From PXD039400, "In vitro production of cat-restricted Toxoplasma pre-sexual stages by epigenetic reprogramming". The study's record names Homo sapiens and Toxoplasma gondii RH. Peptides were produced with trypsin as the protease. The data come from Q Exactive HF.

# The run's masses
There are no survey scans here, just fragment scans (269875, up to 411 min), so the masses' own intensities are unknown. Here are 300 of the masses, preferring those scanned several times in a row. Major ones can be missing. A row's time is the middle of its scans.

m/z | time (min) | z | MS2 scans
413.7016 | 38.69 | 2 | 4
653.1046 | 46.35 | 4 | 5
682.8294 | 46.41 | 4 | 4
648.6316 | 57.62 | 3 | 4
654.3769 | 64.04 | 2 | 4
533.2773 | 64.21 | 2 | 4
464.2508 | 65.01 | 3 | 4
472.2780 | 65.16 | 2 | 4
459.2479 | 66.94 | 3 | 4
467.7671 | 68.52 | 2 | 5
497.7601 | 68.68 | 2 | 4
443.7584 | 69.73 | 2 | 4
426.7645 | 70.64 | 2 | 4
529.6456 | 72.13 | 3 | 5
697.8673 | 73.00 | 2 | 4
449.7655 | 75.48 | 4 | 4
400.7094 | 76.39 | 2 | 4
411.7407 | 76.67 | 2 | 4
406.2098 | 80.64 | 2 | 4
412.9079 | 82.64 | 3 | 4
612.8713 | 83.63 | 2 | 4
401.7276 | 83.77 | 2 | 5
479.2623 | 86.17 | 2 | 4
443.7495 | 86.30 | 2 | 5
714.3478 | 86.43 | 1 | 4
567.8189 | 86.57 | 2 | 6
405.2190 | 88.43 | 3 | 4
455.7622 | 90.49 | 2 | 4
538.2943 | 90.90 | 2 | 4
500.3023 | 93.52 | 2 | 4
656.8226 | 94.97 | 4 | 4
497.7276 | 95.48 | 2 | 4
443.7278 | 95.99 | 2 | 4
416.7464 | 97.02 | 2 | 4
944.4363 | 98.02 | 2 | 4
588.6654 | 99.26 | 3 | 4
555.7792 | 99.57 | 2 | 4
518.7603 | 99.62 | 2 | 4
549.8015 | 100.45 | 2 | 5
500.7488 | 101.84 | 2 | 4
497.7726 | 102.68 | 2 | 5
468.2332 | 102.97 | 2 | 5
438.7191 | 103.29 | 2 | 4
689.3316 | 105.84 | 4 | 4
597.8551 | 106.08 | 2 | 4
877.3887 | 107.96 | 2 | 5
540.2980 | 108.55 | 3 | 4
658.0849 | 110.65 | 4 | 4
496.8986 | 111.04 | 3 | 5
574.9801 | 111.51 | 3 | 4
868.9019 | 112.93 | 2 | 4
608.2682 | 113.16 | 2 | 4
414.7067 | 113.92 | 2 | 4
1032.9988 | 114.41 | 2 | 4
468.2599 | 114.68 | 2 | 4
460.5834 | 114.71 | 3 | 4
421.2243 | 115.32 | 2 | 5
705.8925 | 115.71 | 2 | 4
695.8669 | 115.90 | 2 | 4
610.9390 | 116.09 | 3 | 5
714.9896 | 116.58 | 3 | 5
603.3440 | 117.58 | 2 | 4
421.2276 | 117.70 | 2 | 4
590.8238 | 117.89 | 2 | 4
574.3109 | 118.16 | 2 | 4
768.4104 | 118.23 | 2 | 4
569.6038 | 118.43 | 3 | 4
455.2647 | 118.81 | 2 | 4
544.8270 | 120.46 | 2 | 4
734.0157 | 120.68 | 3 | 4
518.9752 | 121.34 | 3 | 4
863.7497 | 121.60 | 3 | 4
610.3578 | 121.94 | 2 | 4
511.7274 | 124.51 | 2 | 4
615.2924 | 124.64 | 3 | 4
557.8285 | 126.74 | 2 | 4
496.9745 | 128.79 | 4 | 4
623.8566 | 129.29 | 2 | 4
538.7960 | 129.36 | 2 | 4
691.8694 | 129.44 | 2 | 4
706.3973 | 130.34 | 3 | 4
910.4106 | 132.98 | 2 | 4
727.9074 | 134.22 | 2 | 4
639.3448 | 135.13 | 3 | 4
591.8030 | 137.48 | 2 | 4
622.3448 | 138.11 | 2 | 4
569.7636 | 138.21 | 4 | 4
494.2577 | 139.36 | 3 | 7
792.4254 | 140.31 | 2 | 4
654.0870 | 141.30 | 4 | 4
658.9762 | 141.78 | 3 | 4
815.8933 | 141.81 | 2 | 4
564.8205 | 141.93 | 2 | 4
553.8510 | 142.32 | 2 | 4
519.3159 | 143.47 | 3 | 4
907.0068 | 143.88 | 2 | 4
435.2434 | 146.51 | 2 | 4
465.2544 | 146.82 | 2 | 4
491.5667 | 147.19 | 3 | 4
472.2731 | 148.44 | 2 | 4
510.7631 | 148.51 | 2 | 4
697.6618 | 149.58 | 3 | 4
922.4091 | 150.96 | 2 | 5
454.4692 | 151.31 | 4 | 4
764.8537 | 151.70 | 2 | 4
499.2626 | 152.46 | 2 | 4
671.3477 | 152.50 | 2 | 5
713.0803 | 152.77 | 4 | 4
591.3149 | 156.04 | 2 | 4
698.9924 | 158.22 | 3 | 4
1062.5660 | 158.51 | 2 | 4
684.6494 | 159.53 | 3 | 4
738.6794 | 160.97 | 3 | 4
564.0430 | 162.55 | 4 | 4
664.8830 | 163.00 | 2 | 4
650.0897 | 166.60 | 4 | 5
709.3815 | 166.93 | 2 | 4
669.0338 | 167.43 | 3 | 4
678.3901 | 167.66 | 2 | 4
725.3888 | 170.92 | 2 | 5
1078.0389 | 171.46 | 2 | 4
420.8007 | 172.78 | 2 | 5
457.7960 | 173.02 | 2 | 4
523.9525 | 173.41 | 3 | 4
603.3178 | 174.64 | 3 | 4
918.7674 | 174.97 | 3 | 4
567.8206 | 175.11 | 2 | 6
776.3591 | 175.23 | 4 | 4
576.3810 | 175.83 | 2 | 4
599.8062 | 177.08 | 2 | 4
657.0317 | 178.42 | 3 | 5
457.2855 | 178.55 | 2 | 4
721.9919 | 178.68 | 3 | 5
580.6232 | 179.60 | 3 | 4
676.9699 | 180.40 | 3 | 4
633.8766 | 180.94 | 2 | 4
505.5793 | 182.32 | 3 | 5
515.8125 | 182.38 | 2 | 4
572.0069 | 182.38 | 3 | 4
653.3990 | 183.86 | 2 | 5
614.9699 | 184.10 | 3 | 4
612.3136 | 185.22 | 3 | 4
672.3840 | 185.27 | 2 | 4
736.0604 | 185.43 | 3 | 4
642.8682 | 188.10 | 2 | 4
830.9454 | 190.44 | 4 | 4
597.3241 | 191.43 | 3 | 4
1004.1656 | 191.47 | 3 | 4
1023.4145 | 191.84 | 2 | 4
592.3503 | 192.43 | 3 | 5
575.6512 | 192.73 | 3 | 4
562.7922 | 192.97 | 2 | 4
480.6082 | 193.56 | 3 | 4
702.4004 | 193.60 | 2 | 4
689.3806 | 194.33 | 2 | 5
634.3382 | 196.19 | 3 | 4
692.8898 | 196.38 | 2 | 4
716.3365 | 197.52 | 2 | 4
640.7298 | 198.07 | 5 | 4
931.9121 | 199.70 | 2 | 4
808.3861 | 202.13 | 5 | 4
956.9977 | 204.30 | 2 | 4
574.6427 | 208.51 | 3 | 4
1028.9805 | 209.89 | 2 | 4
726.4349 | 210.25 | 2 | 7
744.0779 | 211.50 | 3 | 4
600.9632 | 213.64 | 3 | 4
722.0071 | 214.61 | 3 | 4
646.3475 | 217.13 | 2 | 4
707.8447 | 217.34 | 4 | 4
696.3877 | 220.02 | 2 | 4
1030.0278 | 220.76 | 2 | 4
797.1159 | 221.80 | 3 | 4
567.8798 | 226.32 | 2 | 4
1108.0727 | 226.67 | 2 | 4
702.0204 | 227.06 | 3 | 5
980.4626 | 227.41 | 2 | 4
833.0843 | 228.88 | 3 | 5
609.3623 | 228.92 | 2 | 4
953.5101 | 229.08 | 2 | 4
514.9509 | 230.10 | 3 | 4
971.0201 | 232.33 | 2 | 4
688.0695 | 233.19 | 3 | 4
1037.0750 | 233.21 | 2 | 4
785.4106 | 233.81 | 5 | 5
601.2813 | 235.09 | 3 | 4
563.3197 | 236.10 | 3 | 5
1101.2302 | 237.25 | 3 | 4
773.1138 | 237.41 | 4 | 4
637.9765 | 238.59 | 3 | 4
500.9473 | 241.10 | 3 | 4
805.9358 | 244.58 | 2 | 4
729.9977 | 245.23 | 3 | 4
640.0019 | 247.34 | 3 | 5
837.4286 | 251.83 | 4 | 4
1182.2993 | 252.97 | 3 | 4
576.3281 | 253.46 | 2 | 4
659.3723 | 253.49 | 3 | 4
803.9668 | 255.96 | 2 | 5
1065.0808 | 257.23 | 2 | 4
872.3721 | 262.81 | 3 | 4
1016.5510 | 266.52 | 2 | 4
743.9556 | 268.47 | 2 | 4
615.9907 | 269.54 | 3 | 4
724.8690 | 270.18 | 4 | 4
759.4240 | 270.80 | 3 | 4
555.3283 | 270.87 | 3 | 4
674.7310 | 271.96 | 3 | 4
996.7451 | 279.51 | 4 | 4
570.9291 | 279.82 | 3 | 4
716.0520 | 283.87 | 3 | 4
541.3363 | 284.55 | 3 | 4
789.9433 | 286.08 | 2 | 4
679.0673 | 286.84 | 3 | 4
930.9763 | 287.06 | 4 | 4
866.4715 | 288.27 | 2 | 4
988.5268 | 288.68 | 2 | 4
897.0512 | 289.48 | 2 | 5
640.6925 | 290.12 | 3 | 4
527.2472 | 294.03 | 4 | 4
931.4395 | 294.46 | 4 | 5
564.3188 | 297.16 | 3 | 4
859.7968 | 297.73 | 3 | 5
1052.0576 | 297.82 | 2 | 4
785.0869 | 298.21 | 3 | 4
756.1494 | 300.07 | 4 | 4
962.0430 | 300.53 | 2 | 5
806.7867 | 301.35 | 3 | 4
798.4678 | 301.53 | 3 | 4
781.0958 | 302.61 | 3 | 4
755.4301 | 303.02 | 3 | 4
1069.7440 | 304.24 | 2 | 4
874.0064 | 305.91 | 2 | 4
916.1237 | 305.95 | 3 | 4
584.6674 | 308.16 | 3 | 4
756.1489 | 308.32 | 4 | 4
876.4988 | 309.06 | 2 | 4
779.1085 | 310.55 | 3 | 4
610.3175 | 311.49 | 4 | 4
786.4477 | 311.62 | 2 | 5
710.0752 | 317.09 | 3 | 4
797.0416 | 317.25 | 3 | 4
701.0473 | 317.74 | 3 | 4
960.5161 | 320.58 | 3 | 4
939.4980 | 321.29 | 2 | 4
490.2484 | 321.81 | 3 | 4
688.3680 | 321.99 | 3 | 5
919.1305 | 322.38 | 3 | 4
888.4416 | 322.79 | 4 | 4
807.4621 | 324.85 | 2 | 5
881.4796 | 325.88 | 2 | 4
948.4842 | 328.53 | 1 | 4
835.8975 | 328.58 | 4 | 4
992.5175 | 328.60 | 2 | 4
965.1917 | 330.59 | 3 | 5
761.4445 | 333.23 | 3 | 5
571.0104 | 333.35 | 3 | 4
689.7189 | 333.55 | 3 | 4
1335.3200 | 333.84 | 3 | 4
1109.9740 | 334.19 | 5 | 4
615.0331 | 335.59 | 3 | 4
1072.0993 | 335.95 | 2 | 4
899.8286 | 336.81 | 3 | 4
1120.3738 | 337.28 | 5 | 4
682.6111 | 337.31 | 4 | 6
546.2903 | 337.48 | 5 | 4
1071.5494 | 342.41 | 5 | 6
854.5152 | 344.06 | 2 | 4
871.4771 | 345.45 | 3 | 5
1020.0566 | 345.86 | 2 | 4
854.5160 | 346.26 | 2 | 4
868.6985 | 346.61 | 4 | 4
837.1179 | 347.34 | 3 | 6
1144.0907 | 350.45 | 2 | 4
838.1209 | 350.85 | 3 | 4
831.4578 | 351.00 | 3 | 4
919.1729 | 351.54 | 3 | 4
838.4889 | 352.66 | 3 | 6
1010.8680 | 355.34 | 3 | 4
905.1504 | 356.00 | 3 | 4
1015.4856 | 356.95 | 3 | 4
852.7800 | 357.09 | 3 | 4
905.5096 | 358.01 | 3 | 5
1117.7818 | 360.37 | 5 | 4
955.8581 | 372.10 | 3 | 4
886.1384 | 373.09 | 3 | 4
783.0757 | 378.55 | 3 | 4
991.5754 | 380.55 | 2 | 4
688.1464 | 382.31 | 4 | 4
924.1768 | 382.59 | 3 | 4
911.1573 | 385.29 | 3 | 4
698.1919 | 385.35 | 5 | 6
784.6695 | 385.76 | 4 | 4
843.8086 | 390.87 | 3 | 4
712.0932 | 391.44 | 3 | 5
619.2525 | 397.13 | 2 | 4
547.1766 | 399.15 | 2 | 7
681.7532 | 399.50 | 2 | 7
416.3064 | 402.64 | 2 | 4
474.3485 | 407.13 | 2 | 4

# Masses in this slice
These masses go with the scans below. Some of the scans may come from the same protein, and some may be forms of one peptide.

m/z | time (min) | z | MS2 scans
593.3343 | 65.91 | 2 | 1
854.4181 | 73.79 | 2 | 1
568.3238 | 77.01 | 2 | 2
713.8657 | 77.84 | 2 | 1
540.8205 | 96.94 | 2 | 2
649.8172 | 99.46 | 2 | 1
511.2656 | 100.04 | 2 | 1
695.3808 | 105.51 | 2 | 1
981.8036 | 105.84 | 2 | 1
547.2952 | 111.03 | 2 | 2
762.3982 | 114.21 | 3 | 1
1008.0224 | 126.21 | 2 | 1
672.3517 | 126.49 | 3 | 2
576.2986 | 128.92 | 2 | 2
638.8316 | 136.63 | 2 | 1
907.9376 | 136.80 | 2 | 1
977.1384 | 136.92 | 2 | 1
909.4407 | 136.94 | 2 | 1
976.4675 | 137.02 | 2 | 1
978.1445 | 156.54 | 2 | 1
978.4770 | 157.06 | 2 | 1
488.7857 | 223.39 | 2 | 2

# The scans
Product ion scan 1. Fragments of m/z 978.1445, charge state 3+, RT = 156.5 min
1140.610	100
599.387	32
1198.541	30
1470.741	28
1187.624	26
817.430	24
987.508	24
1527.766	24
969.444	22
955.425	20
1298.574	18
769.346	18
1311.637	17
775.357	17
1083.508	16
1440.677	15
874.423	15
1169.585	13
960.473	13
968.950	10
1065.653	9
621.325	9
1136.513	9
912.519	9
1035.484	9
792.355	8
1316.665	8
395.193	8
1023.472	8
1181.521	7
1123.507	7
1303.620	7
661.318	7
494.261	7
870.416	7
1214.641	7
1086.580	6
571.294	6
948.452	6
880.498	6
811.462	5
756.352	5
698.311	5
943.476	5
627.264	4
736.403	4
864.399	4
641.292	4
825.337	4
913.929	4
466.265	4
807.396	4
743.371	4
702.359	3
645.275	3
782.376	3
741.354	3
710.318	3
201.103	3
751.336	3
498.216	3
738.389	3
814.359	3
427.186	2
Interpreted peaks: internal EPPA at 395.193 | internal PPAEV at 494.261 | y5 at 599.387 | internal PSESEP at 627.264 | b6 at 641.292 | internal PSEQQQ at 698.311 | a7 at 741.354 | b7-18 at 751.336 | b7 at 769.346 | y7 at 811.462 | y15(2+) at 817.430 | y8 at 912.519 | y10 at 1140.610 | b12 at 1298.574
What it could be:
1. APSEQQQPSESEPPAEVPMTPDPLTLR at M+1 (fairly confident, 90%)
Protein: Mitochondrial association factor 1 form a1 (MAF1a1, A0A193AUK9, Toxoplasma gondii)

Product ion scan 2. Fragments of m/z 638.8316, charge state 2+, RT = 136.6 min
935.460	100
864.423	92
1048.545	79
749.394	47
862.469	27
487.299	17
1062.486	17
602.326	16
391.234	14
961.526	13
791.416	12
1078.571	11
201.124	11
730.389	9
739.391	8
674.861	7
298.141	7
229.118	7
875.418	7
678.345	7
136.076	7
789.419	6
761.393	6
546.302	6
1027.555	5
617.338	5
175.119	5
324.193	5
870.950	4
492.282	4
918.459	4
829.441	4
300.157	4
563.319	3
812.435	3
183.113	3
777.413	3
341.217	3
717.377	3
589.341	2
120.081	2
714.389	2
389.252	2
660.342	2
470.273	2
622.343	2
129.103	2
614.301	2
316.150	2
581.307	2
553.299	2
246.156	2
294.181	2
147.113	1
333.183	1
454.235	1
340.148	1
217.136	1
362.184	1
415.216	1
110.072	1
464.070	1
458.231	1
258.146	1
Interpreted peaks: F immonium at 120.081 | y1 at 175.119 | a2 at 201.124 | b2 at 229.118 | y2 at 246.156 | internal LAD at 300.157 | b3-18 at 324.193 | y4-17 at 470.273 | y4 at 487.299 | y5 at 602.326 | y6 at 749.394 | y7 at 864.423 | y8 at 935.460 | y9 at 1048.545
What it could be:
1. EVLADFDQLAR (confident, 99%)
Protein: AMP-binding enzyme domain-containing protein (TGRH88_049640, A0A7J6JXT9, Toxoplasma gondii)

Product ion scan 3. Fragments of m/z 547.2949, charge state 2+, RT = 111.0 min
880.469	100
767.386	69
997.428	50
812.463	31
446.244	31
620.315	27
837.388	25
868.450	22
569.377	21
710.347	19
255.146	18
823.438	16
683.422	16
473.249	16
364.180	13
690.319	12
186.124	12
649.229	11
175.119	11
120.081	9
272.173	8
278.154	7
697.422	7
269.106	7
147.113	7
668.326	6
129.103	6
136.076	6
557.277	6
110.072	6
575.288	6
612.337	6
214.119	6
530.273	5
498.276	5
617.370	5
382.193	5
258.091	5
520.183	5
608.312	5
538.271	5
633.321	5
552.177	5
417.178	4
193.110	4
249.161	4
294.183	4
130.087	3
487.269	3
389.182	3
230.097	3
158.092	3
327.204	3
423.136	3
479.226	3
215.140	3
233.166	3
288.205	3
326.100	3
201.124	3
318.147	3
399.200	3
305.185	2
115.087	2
Interpreted peaks: F immonium at 120.081 | y1-17 at 158.092 | y1 at 175.119 | a2 at 186.124 | b2 at 214.119 | b3 at 327.204 | internal FGPS at 389.182 | y4-17 at 399.200 | y5 at 473.249 | y6 at 620.315 | y7 at 767.386 | y8 at 880.469
What it could be:
1. NVIFFGPSGR (confident, 99%)
Protein: Mitochondrial association factor 1 form a1 (MAF1a1, A0A193AUK9, Toxoplasma gondii)

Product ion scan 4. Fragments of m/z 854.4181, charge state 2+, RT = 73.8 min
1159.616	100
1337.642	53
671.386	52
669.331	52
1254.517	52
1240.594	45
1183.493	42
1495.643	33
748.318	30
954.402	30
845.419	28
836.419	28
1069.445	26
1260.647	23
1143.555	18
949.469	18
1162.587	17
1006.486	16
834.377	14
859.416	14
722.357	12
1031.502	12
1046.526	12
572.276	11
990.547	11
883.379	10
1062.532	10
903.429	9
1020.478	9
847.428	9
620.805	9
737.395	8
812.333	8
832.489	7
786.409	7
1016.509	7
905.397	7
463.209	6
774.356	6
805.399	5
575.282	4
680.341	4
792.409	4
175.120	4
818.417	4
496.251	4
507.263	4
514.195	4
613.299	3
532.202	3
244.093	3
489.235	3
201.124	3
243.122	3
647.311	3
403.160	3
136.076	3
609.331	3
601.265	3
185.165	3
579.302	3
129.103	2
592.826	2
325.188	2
Interpreted peaks: Y immonium at 136.076 | y1 at 175.120 | b2 at 244.093 | internal PLYD at 489.235 | b5-17 at 532.202 | y6 at 671.386 | y7 at 786.409 | parent-18(2+) at 845.419 | b8-17 at 905.397 | y8 at 949.469 | y10 at 1159.616 | y11 at 1260.647
What it could be:
1. QDGFTPLYDPSPSKR (fairly confident, 90%)
Protein: Mitochondrial association factor 1 form a1 (MAF1a1, A0A193AUK9, Toxoplasma gondii)
Probable second peptide in the scan: AISALANDAAYADAGC(+57.02)R, 2+, precursor 855.40. Ions: y4 at 463.209 | y7 at 812.333 | y8 at 883.379 | y12 at 1254.517

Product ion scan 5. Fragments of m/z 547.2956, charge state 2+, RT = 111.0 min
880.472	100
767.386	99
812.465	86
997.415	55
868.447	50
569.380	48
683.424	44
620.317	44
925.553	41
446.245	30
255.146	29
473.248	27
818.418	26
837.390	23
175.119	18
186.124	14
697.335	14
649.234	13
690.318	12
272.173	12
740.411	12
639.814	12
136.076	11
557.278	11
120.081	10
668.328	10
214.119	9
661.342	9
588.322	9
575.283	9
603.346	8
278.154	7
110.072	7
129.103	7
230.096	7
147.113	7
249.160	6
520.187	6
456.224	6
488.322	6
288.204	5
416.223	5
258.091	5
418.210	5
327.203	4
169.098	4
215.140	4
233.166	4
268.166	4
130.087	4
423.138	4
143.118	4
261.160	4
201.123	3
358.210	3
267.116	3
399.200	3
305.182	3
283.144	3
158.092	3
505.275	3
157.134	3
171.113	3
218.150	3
Same precursor as scan 3 and at about the same time. Recurring here: that scan's b2, b3, y1, y5, y6, y7 and y8.
Interpreted peaks: F immonium at 120.081 | y1-17 at 158.092 | y1 at 175.119 | a2 at 186.124 | b2 at 214.119 | b3 at 327.203 | y4-17 at 399.200 | y4 at 416.223 | y5-17 at 456.224 | y5 at 473.248 | y6 at 620.317 | b6-17 at 661.342 | y7 at 767.386 | y8 at 880.472
What it could be:
1. NVIFFGPSGR (confident, 99%)
Protein: Mitochondrial association factor 1 form a1 (MAF1a1, A0A193AUK9, Toxoplasma gondii)

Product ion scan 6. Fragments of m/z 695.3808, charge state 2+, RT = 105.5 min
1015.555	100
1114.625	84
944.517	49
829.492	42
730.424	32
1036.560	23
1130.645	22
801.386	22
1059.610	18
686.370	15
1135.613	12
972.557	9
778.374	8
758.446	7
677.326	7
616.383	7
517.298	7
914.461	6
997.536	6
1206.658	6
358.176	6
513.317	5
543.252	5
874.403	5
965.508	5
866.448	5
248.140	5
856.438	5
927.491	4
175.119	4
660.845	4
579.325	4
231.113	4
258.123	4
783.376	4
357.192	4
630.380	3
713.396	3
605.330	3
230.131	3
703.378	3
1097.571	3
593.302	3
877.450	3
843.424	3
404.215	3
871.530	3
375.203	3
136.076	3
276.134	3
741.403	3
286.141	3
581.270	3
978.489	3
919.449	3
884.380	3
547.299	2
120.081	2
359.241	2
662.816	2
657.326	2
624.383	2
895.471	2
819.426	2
Interpreted peaks: F immonium at 120.081 | y1 at 175.119 | a2 at 248.140 | b2-18 at 258.123 | b2 at 276.134 | internal VAD at 286.141 | b3-18 at 357.192 | b3-17 at 358.176 | y3 at 359.241 | b3 at 375.203 | y6 at 616.383 | parent-18(2+) at 686.370 | y7-17 at 713.396 | y7 at 730.424 | y8 at 829.492 | y9-17 at 927.491 | y9 at 944.517 | y10-18 at 997.536 | y10 at 1015.555 | y11 at 1114.625
What it could be:
1. QFVADVNSAVALR (confident, 99%)
Protein: AMP-binding enzyme domain-containing protein (TGRH88_049640, A0A7J6JXT9, Toxoplasma gondii)
Probable second peptide in the scan: YPASTIQILGAEK, 2+, precursor 695.88. Ions: y4 at 404.215 | y5 at 517.298 | y6 at 630.380 | y7 at 758.446 | y8 at 871.530 | y10 at 1059.610 | y11 at 1130.645

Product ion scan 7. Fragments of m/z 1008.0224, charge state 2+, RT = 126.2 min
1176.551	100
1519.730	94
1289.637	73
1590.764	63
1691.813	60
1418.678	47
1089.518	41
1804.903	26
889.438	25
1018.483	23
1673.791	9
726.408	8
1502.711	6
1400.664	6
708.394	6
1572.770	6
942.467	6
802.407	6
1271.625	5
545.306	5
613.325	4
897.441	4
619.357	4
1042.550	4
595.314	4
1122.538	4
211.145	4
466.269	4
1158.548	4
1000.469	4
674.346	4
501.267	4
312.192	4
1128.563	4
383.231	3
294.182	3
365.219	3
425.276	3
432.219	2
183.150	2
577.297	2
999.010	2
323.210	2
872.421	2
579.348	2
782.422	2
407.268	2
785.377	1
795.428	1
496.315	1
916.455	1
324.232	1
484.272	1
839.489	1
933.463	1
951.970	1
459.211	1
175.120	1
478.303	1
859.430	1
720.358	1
Interpreted peaks: y1 at 175.120 | a2 at 183.150 | b2 at 211.145 | internal PLT-18 at 294.182 | internal PLT at 312.192 | b3 at 324.232 | internal PLTA at 383.231 | b4-18 at 407.268 | b4 at 425.276 | y3 at 432.219 | b5-18 at 478.303 | b5 at 496.315 | y4 at 545.306 | b6-18 at 579.348 | internal PLTATE at 613.325 | y5 at 674.346 | b7-18 at 708.394 | b7 at 726.408 | y6-17 at 785.377 | y6 at 802.407 | b8 at 839.489 | y7-17 at 872.421 | y7 at 889.438 | y17-18(2+) at 942.467 | parent-18(2+) at 999.010 | y8-18 at 1000.469 | y8 at 1018.483 | y9 at 1089.518 | y10-18 at 1158.548 | y10 at 1176.551 | y11-18 at 1271.625 | y11 at 1289.637 | y12-18 at 1400.664 | y12 at 1418.678 | y13-17 at 1502.711 | y13 at 1519.730 | y14 at 1590.764 | y15-18 at 1673.791 | y15 at 1691.813 | y16 at 1804.903
What it could be:
1. IPLTATELSAESQEIQER (confident, 99%)
Protein: Mitochondrial association factor 1 form a1 (MAF1a1, A0A193AUK9, Toxoplasma gondii)

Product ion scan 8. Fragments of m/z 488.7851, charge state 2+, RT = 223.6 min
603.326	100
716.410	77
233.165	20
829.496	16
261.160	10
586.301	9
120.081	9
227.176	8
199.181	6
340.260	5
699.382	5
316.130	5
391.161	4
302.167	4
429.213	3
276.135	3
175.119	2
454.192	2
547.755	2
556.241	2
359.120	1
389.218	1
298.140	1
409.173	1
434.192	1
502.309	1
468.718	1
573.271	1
Interpreted peaks: F immonium at 120.081 | y1 at 175.119 | internal LL-28 at 199.181 | internal LL at 227.176 | a2 at 233.165 | b2 at 261.160 | y4(2+) at 302.167 | internal PW(+31.99) at 316.130 | internal LPW(+31.99) at 429.213 | y4-17 at 586.301 | y4 at 603.326 | y5-17 at 699.382 | y5 at 716.410 | y6 at 829.496
What it could be:
1. FLLPW(+31.99)LR (fairly confident, 85%)
Protein: AMP-binding enzyme domain-containing protein (TGRH88_049640, A0A7J6JXT9, Toxoplasma gondii)

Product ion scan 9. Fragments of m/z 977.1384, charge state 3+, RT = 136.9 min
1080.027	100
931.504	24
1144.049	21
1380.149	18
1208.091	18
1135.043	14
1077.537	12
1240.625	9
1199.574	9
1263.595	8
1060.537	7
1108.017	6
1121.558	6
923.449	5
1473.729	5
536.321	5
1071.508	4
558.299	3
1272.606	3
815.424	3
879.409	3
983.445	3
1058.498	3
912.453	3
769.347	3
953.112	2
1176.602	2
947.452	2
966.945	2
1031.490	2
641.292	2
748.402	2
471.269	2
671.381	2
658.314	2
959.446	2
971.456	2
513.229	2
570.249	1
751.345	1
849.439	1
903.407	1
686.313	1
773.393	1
Interpreted peaks: b5 at 513.229 | y4 at 536.321 | internal PSEQQ at 570.249 | b6 at 641.292 | internal PSESER at 686.313 | y6 at 748.402 | b7-18 at 751.345 | b7 at 769.347 | y14(2+) at 815.424 | y7 at 849.439 | y16(2+) at 923.449 | y18(2+) at 1031.490 | y19-17(2+) at 1071.508 | y9 at 1077.537 | y19(2+) at 1080.027 | y20-18(2+) at 1135.043 | y20(2+) at 1144.049 | y10 at 1176.602 | y21-17(2+) at 1199.574 | y21(2+) at 1208.091 | y22-17(2+) at 1263.595 | y24(2+) at 1380.149 | y13 at 1473.729
What it could be:
1. APSEQQQPSESERPAEVPMTPDFLTR at M+2 (confident, 99%)
Protein: a variant or close relative of Mitochondrial association factor 1 form a1 (MAF1a1, A0A193AUK9, Toxoplasma gondii)

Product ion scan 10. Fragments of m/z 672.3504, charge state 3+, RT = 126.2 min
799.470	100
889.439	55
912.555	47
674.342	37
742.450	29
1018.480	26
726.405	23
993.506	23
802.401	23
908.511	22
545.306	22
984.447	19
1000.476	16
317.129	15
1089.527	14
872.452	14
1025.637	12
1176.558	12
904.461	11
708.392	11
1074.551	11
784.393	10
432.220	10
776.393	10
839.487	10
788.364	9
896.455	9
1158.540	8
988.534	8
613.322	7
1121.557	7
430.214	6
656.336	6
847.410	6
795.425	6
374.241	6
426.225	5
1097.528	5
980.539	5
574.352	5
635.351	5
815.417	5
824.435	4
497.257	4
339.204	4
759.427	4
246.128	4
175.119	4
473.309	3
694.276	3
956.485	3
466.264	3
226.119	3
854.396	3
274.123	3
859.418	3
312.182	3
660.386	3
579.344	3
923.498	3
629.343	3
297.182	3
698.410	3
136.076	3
The same neutral mass as scan 7, in a different charge state and at about the same time. Shared peaks include that scan's y3, y4, y5, y6, y7, y8, y9 and y10.
Interpreted peaks: y1 at 175.119 | y3 at 432.220 | y4 at 545.306 | b6-18 at 579.344 | internal PLTATE at 613.322 | y5-18 at 656.336 | y5 at 674.342 | a7 at 698.410 | b7-18 at 708.392 | b7 at 726.405 | y6-18 at 784.393 | y6 at 802.401 | b8 at 839.487 | y7 at 889.439 | b9-18 at 908.511 | y8-18 at 1000.476 | y8 at 1018.480 | y9 at 1089.527 | y10-18 at 1158.540 | y10 at 1176.558
What it could be:
1. IPLTATELSAESQEIQER (confident, 99%)
Protein: Mitochondrial association factor 1 form a1 (MAF1a1, A0A193AUK9, Toxoplasma gondii)

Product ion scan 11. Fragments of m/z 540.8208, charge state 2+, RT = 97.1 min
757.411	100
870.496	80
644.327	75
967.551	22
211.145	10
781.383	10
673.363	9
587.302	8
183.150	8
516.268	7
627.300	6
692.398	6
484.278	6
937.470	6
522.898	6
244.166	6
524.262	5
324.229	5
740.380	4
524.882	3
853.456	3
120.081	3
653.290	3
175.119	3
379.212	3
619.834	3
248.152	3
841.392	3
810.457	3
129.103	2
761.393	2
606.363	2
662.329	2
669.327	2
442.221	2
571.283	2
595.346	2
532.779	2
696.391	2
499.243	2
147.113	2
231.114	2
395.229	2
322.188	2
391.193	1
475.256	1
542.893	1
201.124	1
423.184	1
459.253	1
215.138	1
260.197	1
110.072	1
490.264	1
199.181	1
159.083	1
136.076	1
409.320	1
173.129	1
Interpreted peaks: H immonium at 110.072 | F immonium at 120.081 | y1 at 175.119 | a2 at 183.150 | b2 at 211.145 | y2 at 322.188 | b3 at 324.229 | y7(2+) at 379.212 | y3-17 at 442.221 | y9(2+) at 484.278 | y4-17 at 499.243 | y4 at 516.268 | y5 at 587.302 | y6-17 at 627.300 | y6 at 644.327 | y7-17 at 740.380 | y7 at 757.411 | y8 at 870.496 | y9 at 967.551
What it could be:
1. LPLLGAGHFR (confident, 99%)
Protein: Mitochondrial association factor 1 form a1 (MAF1a1, A0A193AUK9, Toxoplasma gondii)

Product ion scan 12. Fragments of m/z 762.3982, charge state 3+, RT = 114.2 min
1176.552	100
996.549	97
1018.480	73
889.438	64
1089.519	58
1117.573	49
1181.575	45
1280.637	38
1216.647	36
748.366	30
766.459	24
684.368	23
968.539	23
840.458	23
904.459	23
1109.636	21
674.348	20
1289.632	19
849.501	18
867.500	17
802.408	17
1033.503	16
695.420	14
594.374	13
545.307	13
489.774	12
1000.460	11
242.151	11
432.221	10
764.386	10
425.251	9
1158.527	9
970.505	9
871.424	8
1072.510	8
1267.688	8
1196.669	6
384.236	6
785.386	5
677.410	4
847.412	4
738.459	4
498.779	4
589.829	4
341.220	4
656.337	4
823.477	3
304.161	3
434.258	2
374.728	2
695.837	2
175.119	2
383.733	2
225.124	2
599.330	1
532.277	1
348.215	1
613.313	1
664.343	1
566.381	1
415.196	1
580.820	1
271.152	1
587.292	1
Against scan 7, this peptide measures about 270.14 Da heavier. Recurring here: that scan's y4, y5, y6, y7, y8, y9, y10 and y11. Shifted by that mass: that scan's b3 to 594.374 (b5 here), b4 to 695.420 (b6 here), b5 to 766.459 (b7 here), b7 to 996.549 (b9 here), b8 to 1109.636 (b10 here).
Interpreted peaks: y1 at 175.119 | b2 at 271.152 | y2 at 304.161 | b6(2+) at 348.215 | b7-18(2+) at 374.728 | b7(2+) at 383.733 | b3 at 384.236 | y3-17 at 415.196 | b8-18(2+) at 425.251 | y3 at 432.221 | b8(2+) at 434.258 | b9-18(2+) at 489.774 | b9(2+) at 498.779 | y4 at 545.307 | a5 at 566.381 | b11-18(2+) at 589.829 | b5 at 594.374 | y5-18 at 656.337 | y5 at 674.348 | b6-18 at 677.410 | b6 at 695.420 | a7 at 738.459 | b7 at 766.459 | y6-17 at 785.386 | y6 at 802.408 | b8-18 at 849.501 | b8 at 867.500 | y7-18 at 871.424 | y7 at 889.438 | b9 at 996.549 | y8-18 at 1000.460 | y8 at 1018.480 | y9 at 1089.519 | b10 at 1109.636 | y10-18 at 1158.527 | y10 at 1176.552 | b11 at 1196.669 | b12 at 1267.688 | y11 at 1289.632
What it could be:
1. NRIPLTATELSAESQEIQER (confident, 99%)
Protein: Mitochondrial association factor 1 form a1 (MAF1a1, A0A193AUK9, Toxoplasma gondii)
Probable second peptide in the scan: LQVFEGVPTM(+15.99)VER, 2+, precursor 760.90. Ions: b2 at 242.151 | b3 at 341.220 | y6 at 748.366 | y8 at 904.459 | y9 at 1033.503

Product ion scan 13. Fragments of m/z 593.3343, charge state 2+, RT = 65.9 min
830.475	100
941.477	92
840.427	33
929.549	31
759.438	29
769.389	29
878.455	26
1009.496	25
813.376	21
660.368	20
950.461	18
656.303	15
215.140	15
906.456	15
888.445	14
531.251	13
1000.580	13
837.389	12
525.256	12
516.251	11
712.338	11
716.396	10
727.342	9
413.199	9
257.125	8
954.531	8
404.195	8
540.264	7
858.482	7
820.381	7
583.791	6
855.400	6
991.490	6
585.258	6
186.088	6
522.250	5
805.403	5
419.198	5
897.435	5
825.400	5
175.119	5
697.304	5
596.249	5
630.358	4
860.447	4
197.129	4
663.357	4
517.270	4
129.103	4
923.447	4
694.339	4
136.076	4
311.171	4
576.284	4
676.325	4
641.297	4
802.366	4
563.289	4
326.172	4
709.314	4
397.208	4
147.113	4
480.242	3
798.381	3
Interpreted peaks: y1 at 175.119 | b2 at 186.088 | b3 at 257.125 | y6 at 660.368 | y7 at 759.438 | y8 at 830.475 | y9 at 929.549 | y10 at 1000.580
What it could be:
1. ANAVAVEAAITR (confident, 99%)
Protein: Mitochondrial association factor 1 form a1 (MAF1a1, A0A193AUK9, Toxoplasma gondii)

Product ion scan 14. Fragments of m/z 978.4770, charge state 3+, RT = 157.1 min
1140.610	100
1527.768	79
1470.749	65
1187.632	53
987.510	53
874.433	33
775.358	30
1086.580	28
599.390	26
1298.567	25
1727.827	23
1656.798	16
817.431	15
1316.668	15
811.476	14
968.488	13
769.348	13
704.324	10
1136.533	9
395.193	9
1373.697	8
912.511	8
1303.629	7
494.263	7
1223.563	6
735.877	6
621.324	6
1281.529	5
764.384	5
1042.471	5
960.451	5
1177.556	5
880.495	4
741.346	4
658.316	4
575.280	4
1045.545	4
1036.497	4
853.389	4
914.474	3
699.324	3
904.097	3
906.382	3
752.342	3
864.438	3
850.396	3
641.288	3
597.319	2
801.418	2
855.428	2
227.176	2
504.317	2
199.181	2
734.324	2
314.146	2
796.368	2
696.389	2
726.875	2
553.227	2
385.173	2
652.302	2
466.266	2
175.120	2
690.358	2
Interpreted peaks: y1 at 175.120 | b4 at 385.173 | internal EPPA at 395.193 | internal PPAEV at 494.263 | y5 at 599.390 | b6 at 641.288 | b7 at 769.348 | y7 at 811.476 | y15(2+) at 817.431 | y8 at 912.511 | y10 at 1140.610 | b12-17 at 1281.529 | b12 at 1298.567
What it could be:
1. APSEQQQPSESEPPAEVPMTPDPLTLR at M+2 (fairly confident, 90%)
Protein: Mitochondrial association factor 1 form a1 (MAF1a1, A0A193AUK9, Toxoplasma gondii)

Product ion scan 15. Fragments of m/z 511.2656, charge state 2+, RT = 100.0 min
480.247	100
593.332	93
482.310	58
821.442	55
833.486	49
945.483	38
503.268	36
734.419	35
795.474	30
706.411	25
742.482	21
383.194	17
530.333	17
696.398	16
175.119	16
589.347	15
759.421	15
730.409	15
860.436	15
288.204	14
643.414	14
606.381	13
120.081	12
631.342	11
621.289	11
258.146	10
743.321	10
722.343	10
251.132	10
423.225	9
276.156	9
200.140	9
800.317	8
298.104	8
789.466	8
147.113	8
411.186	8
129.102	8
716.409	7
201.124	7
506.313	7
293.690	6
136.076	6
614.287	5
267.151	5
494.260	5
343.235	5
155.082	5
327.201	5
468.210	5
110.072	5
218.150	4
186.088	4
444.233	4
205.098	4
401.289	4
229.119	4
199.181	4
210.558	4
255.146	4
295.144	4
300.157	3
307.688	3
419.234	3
Interpreted peaks: F immonium at 120.081 | y1-18 at 129.102 | y1 at 147.113 | y2-18 at 258.146 | y2 at 276.156 | b3-18 at 298.104 | internal ADL at 300.157 | b4-18 at 411.186 | y3 at 423.225 | y4 at 480.247 | y5 at 593.332 | y6 at 706.411 | y7 at 821.442
What it could be:
1. EADLLGFEK (confident, 99%)
Protein: AMP-binding enzyme domain-containing protein (TGRH88_049640, A0A7J6JXT9, Toxoplasma gondii)

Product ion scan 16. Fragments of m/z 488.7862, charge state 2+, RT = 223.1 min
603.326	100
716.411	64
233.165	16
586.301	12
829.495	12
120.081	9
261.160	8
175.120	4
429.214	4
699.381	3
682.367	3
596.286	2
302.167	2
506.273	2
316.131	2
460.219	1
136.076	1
Same precursor as scan 8. Shared peaks include that scan's b2, y1, y4, y4(2+), y5 and y6.
Interpreted peaks: F immonium at 120.081 | y1 at 175.120 | a2 at 233.165 | b2 at 261.160 | y4(2+) at 302.167 | internal PW(+31.99) at 316.131 | internal LPW(+31.99) at 429.214 | y3 at 506.273 | y4-17 at 586.301 | y4 at 603.326 | y5-17 at 699.381 | y5 at 716.411 | y6 at 829.495
What it could be:
1. FLLPW(+31.99)LR (fairly confident, 90%)
Protein: AMP-binding enzyme domain-containing protein (TGRH88_049640, A0A7J6JXT9, Toxoplasma gondii)

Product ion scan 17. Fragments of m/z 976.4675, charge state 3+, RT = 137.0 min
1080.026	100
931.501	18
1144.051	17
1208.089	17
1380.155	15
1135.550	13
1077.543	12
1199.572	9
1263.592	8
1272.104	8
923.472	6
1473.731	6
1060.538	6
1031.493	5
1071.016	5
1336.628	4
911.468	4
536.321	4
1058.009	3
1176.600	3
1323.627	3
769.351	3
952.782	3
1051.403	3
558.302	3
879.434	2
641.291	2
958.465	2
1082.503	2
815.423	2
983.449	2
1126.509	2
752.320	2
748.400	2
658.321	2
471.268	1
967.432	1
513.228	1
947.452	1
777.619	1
Interpreted peaks: b5 at 513.228 | y4 at 536.321 | b6 at 641.291 | y6 at 748.400 | b7-17 at 752.320 | b7 at 769.351 | y14(2+) at 815.423 | y16(2+) at 923.472 | y25(3+) at 952.782 | y18(2+) at 1031.493 | y19-18(2+) at 1071.016 | y9 at 1077.543 | y19(2+) at 1080.026 | y20-17(2+) at 1135.550 | y20(2+) at 1144.051 | y10 at 1176.600 | y21-17(2+) at 1199.572 | y21(2+) at 1208.089 | y22-17(2+) at 1263.592 | y22(2+) at 1272.104 | y23(2+) at 1336.628 | y24(2+) at 1380.155 | y13 at 1473.731
What it could be:
1. APSEQQQPSESERPAEVPMTPDFLTR (confident, 99%)
Protein: a variant or close relative of Mitochondrial association factor 1 form a1 (MAF1a1, A0A193AUK9, Toxoplasma gondii)

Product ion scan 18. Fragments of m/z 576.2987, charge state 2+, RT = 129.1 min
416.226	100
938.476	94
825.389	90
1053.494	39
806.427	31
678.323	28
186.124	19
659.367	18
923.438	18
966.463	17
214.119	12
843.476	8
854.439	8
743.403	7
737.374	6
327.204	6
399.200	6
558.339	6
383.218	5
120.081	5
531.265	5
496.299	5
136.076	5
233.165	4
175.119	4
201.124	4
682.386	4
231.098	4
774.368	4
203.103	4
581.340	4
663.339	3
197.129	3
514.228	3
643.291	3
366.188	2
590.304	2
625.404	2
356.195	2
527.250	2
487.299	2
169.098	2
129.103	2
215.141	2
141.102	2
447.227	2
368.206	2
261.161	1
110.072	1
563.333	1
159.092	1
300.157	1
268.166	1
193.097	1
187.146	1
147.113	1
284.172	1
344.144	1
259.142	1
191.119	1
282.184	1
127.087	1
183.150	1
Interpreted peaks: F immonium at 120.081 | y1 at 175.119 | a2 at 186.124 | b2 at 214.119 | internal IF-28 at 233.165 | internal IF at 261.161 | b3 at 327.204 | y4-17 at 399.200 | y4 at 416.226 | y5-17 at 514.228 | y6 at 678.323 | y7 at 825.389 | y8 at 938.476
What it could be:
1. NVIFFDPSGR (confident, 99%)
Protein: a variant or close relative of Mitochondrial association factor 1 form a1 (MAF1a1, A0A193AUK9, Toxoplasma gondii)
Probable second peptide in the scan: ITELGYSC(+57.02)FYIHAR, 3+, precursor 577.28. Ions: b2 at 215.141 | y3 at 383.218 | y4 at 496.299 | y5 at 659.367 | y6 at 806.427 | y7 at 966.463 | y8 at 1053.494

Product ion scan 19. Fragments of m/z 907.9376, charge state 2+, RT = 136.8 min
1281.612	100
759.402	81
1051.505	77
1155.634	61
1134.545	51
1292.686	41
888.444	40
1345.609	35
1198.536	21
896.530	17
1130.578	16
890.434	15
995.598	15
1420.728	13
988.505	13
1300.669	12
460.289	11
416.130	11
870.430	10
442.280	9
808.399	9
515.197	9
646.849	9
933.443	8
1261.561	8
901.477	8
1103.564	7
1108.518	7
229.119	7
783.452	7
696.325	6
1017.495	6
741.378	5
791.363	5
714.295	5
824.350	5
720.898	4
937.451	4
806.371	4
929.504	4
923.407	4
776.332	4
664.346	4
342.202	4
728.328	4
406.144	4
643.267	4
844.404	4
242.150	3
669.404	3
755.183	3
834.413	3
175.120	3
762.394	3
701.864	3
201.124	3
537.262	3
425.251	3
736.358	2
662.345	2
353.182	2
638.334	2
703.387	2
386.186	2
Interpreted peaks: y1 at 175.120 | a2 at 201.124 | b2 at 229.119 | b3 at 342.202 | y4-18 at 442.280 | y4 at 460.289 | y6 at 662.345 | y12-18(2+) at 728.328 | y7 at 759.402 | y8-18 at 870.430 | y8 at 888.444 | y9 at 1051.505 | y10-64 at 1134.545 | y10 at 1198.536 | y11-64 at 1281.612 | y11 at 1345.609
What it could be:
1. VELQFM(+15.99)YEPSDTALR (confident, 99%)
Protein: Mitochondrial association factor 1 form a1 (MAF1a1, A0A193AUK9, Toxoplasma gondii)

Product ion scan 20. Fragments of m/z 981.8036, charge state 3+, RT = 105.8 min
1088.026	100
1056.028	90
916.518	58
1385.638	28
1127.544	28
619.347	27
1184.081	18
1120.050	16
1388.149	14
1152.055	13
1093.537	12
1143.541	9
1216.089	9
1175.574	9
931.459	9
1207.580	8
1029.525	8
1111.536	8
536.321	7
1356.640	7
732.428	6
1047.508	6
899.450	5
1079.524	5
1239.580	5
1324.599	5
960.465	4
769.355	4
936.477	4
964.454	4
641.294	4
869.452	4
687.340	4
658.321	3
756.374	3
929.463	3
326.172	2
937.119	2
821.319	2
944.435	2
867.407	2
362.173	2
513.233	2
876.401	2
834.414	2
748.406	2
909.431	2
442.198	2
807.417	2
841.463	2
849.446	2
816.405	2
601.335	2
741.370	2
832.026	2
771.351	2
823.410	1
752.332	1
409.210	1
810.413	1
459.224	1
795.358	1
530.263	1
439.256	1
Compared with scan 17, this peptide measures about 16.01 Da heavier. Recurring here: scan 17's b5, b6, b7, y4 and y6. Shifted by that mass, divided by the ion's charge: that scan's y9 to 1093.537, y14(2+) to 823.410, y16(2+) to 931.459, y19(2+) to 1088.026, y20(2+) to 1152.055.
Interpreted peaks: y5(2+) at 326.172 | b5 at 513.233 | y4 at 536.321 | b6 at 641.294 | y6 at 748.406 | b7-17 at 752.332 | b7 at 769.355 | y14(2+) at 823.410 | y7 at 849.446 | b16(2+) at 876.401 | y16(2+) at 931.459 | parent-64(3+) at 960.465 | y19-64(2+) at 1056.028 | y19-17(2+) at 1079.524 | y19(2+) at 1088.026 | y9 at 1093.537 | y20-64(2+) at 1120.050 | y20-17(2+) at 1143.541 | y20(2+) at 1152.055 | y10-17 at 1175.574 | y21-64(2+) at 1184.081 | y21-17(2+) at 1207.580 | y21(2+) at 1216.089 | y24(2+) at 1388.149
What it could be:
1. APSEQQQPSESERPAEVPM(+15.99)TPDFLTR (fairly confident, 90%)
Protein: a variant or close relative of Mitochondrial association factor 1 form a1 (MAF1a1, A0A193AUK9, Toxoplasma gondii)

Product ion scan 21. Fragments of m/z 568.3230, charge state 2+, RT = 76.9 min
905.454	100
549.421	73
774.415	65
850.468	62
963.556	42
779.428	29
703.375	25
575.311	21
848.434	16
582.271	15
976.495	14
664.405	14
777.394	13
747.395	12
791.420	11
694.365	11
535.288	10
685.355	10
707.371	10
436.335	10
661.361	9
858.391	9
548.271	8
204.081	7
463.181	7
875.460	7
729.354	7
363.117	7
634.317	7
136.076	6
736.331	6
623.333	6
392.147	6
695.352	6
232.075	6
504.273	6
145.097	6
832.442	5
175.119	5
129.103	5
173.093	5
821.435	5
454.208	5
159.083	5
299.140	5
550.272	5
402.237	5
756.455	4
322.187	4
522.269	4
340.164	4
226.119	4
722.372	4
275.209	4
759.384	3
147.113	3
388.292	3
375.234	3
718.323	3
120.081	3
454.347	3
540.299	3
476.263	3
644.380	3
Interpreted peaks: F immonium at 120.081 | y1-18 at 129.103 | a2 at 145.097 | y1 at 147.113 | b2 at 173.093 | y2 at 275.209 | y3 at 388.292 | internal DFE at 392.147 | internal ADFE at 463.181 | y5 at 664.405 | y6 at 779.428 | y7 at 850.468 | y8 at 963.556
What it could be:
1. TALADFELKK (confident, 99%)
Protein: AMP-binding enzyme domain-containing protein (TGRH88_049640, A0A7J6JXT9, Toxoplasma gondii)
Probable second peptide in the scan: ASEGPAFFPGR, 2+, precursor 568.28. Ions: y1 at 175.119 | y4 at 476.263 | y5 at 623.333 | y6 at 694.365 | y7 at 791.420

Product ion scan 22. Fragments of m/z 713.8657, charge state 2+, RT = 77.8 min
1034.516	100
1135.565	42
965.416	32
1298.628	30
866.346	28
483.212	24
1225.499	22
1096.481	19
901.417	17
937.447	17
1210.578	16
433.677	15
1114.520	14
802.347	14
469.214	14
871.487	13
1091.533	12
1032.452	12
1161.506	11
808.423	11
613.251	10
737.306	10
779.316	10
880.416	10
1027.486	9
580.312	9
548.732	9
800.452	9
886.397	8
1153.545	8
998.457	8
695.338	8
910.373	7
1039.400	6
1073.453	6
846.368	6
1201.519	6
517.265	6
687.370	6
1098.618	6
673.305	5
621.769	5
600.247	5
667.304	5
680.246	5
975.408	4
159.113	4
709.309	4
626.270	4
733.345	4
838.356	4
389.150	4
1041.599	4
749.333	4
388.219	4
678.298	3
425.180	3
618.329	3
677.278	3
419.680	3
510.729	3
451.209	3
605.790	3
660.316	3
Interpreted peaks: y4 at 580.312 | y5 at 695.338 | y6 at 808.423 | y8 at 1034.516 | y9 at 1135.565 | y10 at 1298.628
What it could be:
1. KYTPEIDELYR (confident, 99%)
Protein: AMP-binding enzyme domain-containing protein (TGRH88_049640, A0A7J6JXT9, Toxoplasma gondii)
Probable second peptide in the scan: EAGAGGLAIAVEGPSK, 2+, precursor 713.88. Ions: y4 at 388.219 | y5 at 517.265 | y7 at 687.370 | y8 at 800.452 | y9 at 871.487 | y11 at 1041.599 | y12 at 1098.618

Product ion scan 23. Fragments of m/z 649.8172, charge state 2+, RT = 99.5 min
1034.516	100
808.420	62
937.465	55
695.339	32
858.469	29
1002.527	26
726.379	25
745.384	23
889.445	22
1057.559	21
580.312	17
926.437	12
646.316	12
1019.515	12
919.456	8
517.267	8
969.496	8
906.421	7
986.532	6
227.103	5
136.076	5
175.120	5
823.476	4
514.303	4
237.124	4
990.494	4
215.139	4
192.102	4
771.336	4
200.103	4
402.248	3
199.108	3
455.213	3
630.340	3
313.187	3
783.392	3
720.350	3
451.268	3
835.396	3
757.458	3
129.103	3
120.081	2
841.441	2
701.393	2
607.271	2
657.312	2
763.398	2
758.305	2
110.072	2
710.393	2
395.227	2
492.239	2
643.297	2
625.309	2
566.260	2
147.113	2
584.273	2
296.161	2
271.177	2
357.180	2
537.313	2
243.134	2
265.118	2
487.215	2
Relative to scan 22, the neutral mass is about 128.10 Da lighter. Shared peaks include scan 22's y4, y5, y6 and y8.
Interpreted peaks: Y immonium at 136.076 | y1 at 175.120 | internal TP at 199.108 | internal EI-28 at 215.139 | internal PE at 227.103 | a2 at 237.124 | internal EI at 243.134 | b2 at 265.118 | y3 at 451.268 | internal PEID at 455.213 | y4 at 580.312 | y5 at 695.339 | y6 at 808.420 | y7-18 at 919.456 | y7 at 937.465 | y8 at 1034.516
What it could be:
1. YTPEIDELYR (confident, 99%)
Protein: AMP-binding enzyme domain-containing protein (TGRH88_049640, A0A7J6JXT9, Toxoplasma gondii)

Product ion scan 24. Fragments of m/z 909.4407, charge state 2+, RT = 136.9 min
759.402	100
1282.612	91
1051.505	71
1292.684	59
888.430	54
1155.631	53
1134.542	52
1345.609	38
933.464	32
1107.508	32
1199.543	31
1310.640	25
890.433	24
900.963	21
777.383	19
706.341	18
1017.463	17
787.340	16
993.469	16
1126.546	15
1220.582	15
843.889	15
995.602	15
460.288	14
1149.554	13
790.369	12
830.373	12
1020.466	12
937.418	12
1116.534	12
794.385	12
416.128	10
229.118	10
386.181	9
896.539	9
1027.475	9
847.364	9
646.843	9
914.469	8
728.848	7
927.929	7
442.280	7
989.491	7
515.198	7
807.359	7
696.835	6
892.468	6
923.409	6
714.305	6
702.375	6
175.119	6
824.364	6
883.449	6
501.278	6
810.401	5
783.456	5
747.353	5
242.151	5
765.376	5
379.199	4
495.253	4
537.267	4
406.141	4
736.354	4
Interpreted peaks: y1 at 175.119 | b2 at 229.118 | y4-18 at 442.280 | y4 at 460.288 | y7 at 759.402 | y9 at 1051.505 | y10-64 at 1134.542 | y11 at 1345.609
What it could be:
1. VELQFM(+15.99)YEPSDTALR at M+3 (confident, 98%)
Protein: Mitochondrial association factor 1 form a1 (MAF1a1, A0A193AUK9, Toxoplasma gondii)

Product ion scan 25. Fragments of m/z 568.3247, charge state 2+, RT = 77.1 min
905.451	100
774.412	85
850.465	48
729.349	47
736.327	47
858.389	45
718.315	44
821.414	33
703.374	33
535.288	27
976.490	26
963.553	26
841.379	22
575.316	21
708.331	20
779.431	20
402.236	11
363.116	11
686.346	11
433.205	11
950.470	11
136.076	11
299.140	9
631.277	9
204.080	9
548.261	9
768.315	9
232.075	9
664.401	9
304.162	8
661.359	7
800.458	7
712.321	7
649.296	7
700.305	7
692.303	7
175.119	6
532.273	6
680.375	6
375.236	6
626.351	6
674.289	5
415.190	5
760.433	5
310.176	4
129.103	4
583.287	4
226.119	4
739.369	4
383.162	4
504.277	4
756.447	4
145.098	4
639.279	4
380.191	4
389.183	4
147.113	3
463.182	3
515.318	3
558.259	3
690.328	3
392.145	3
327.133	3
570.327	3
Same precursor as scan 21 and at about the same time. Shared peaks include that scan's y1, y5, y6, y7 and y8.
Interpreted peaks: y1-18 at 129.103 | a2 at 145.098 | y1 at 147.113 | y5 at 664.401 | y6 at 779.431 | y7 at 850.465 | y8 at 963.553
What it could be:
1. TALADFELKK (fairly confident, 90%)
Protein: AMP-binding enzyme domain-containing protein (TGRH88_049640, A0A7J6JXT9, Toxoplasma gondii)

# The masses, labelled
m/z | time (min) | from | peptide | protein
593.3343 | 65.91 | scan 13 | ANAVAVEAAITR | MAF1a1
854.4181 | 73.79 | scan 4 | QDGFTPLYDPSPSKR | MAF1a1
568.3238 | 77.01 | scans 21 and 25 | TALADFELKK | AMP-binding enzyme domain-containing protein (A0A7J6JXT9)
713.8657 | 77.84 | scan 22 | KYTPEIDELYR | AMP-binding enzyme domain-containing protein (A0A7J6JXT9)
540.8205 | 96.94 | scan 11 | LPLLGAGHFR | MAF1a1
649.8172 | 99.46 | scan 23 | YTPEIDELYR | AMP-binding enzyme domain-containing protein (A0A7J6JXT9)
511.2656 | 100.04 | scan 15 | EADLLGFEK | AMP-binding enzyme domain-containing protein (A0A7J6JXT9)
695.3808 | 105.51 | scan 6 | QFVADVNSAVALR | AMP-binding enzyme domain-containing protein (A0A7J6JXT9)
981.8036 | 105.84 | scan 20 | APSEQQQPSESERPAEVPM(+15.99)TPDFLTR | a variant or close relative of MAF1a1
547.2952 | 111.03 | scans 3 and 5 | NVIFFGPSGR | MAF1a1
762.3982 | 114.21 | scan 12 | NRIPLTATELSAESQEIQER | MAF1a1
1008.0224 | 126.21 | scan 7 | IPLTATELSAESQEIQER | MAF1a1
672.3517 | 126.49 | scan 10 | IPLTATELSAESQEIQER | MAF1a1
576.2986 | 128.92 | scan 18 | NVIFFDPSGR | a variant or close relative of MAF1a1
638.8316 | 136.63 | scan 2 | EVLADFDQLAR | AMP-binding enzyme domain-containing protein (A0A7J6JXT9)
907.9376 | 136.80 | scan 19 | VELQFM(+15.99)YEPSDTALR | MAF1a1
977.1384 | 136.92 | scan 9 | APSEQQQPSESERPAEVPMTPDFLTR at M+2 | a variant or close relative of MAF1a1
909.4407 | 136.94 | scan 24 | VELQFM(+15.99)YEPSDTALR at M+3 | MAF1a1
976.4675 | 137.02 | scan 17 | APSEQQQPSESERPAEVPMTPDFLTR | a variant or close relative of MAF1a1
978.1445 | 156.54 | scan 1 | APSEQQQPSESEPPAEVPMTPDPLTLR at M+1 | MAF1a1
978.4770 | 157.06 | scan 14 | APSEQQQPSESEPPAEVPMTPDPLTLR at M+2 | MAF1a1
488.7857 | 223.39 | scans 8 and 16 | FLLPW(+31.99)LR | AMP-binding enzyme domain-containing protein (A0A7J6JXT9)

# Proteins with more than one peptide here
- Scans 1, 3, 4, 5, 7, 9, 10, 11, 12, 13, 14, 17, 18, 19, 20 and 24: 10 peptides of Mitochondrial association factor 1 form a1 (MAF1a1, A0A193AUK9, Toxoplasma gondii) or of its close relatives.
- Scans 2, 6, 8, 15, 16, 21, 22, 23 and 25: 7 peptides of AMP-binding enzyme domain-containing protein (TGRH88_049640, A0A7J6JXT9, Toxoplasma gondii). These scans cover residues 759-788, 820-830, 836-848 and 856-862 of its 866 residues.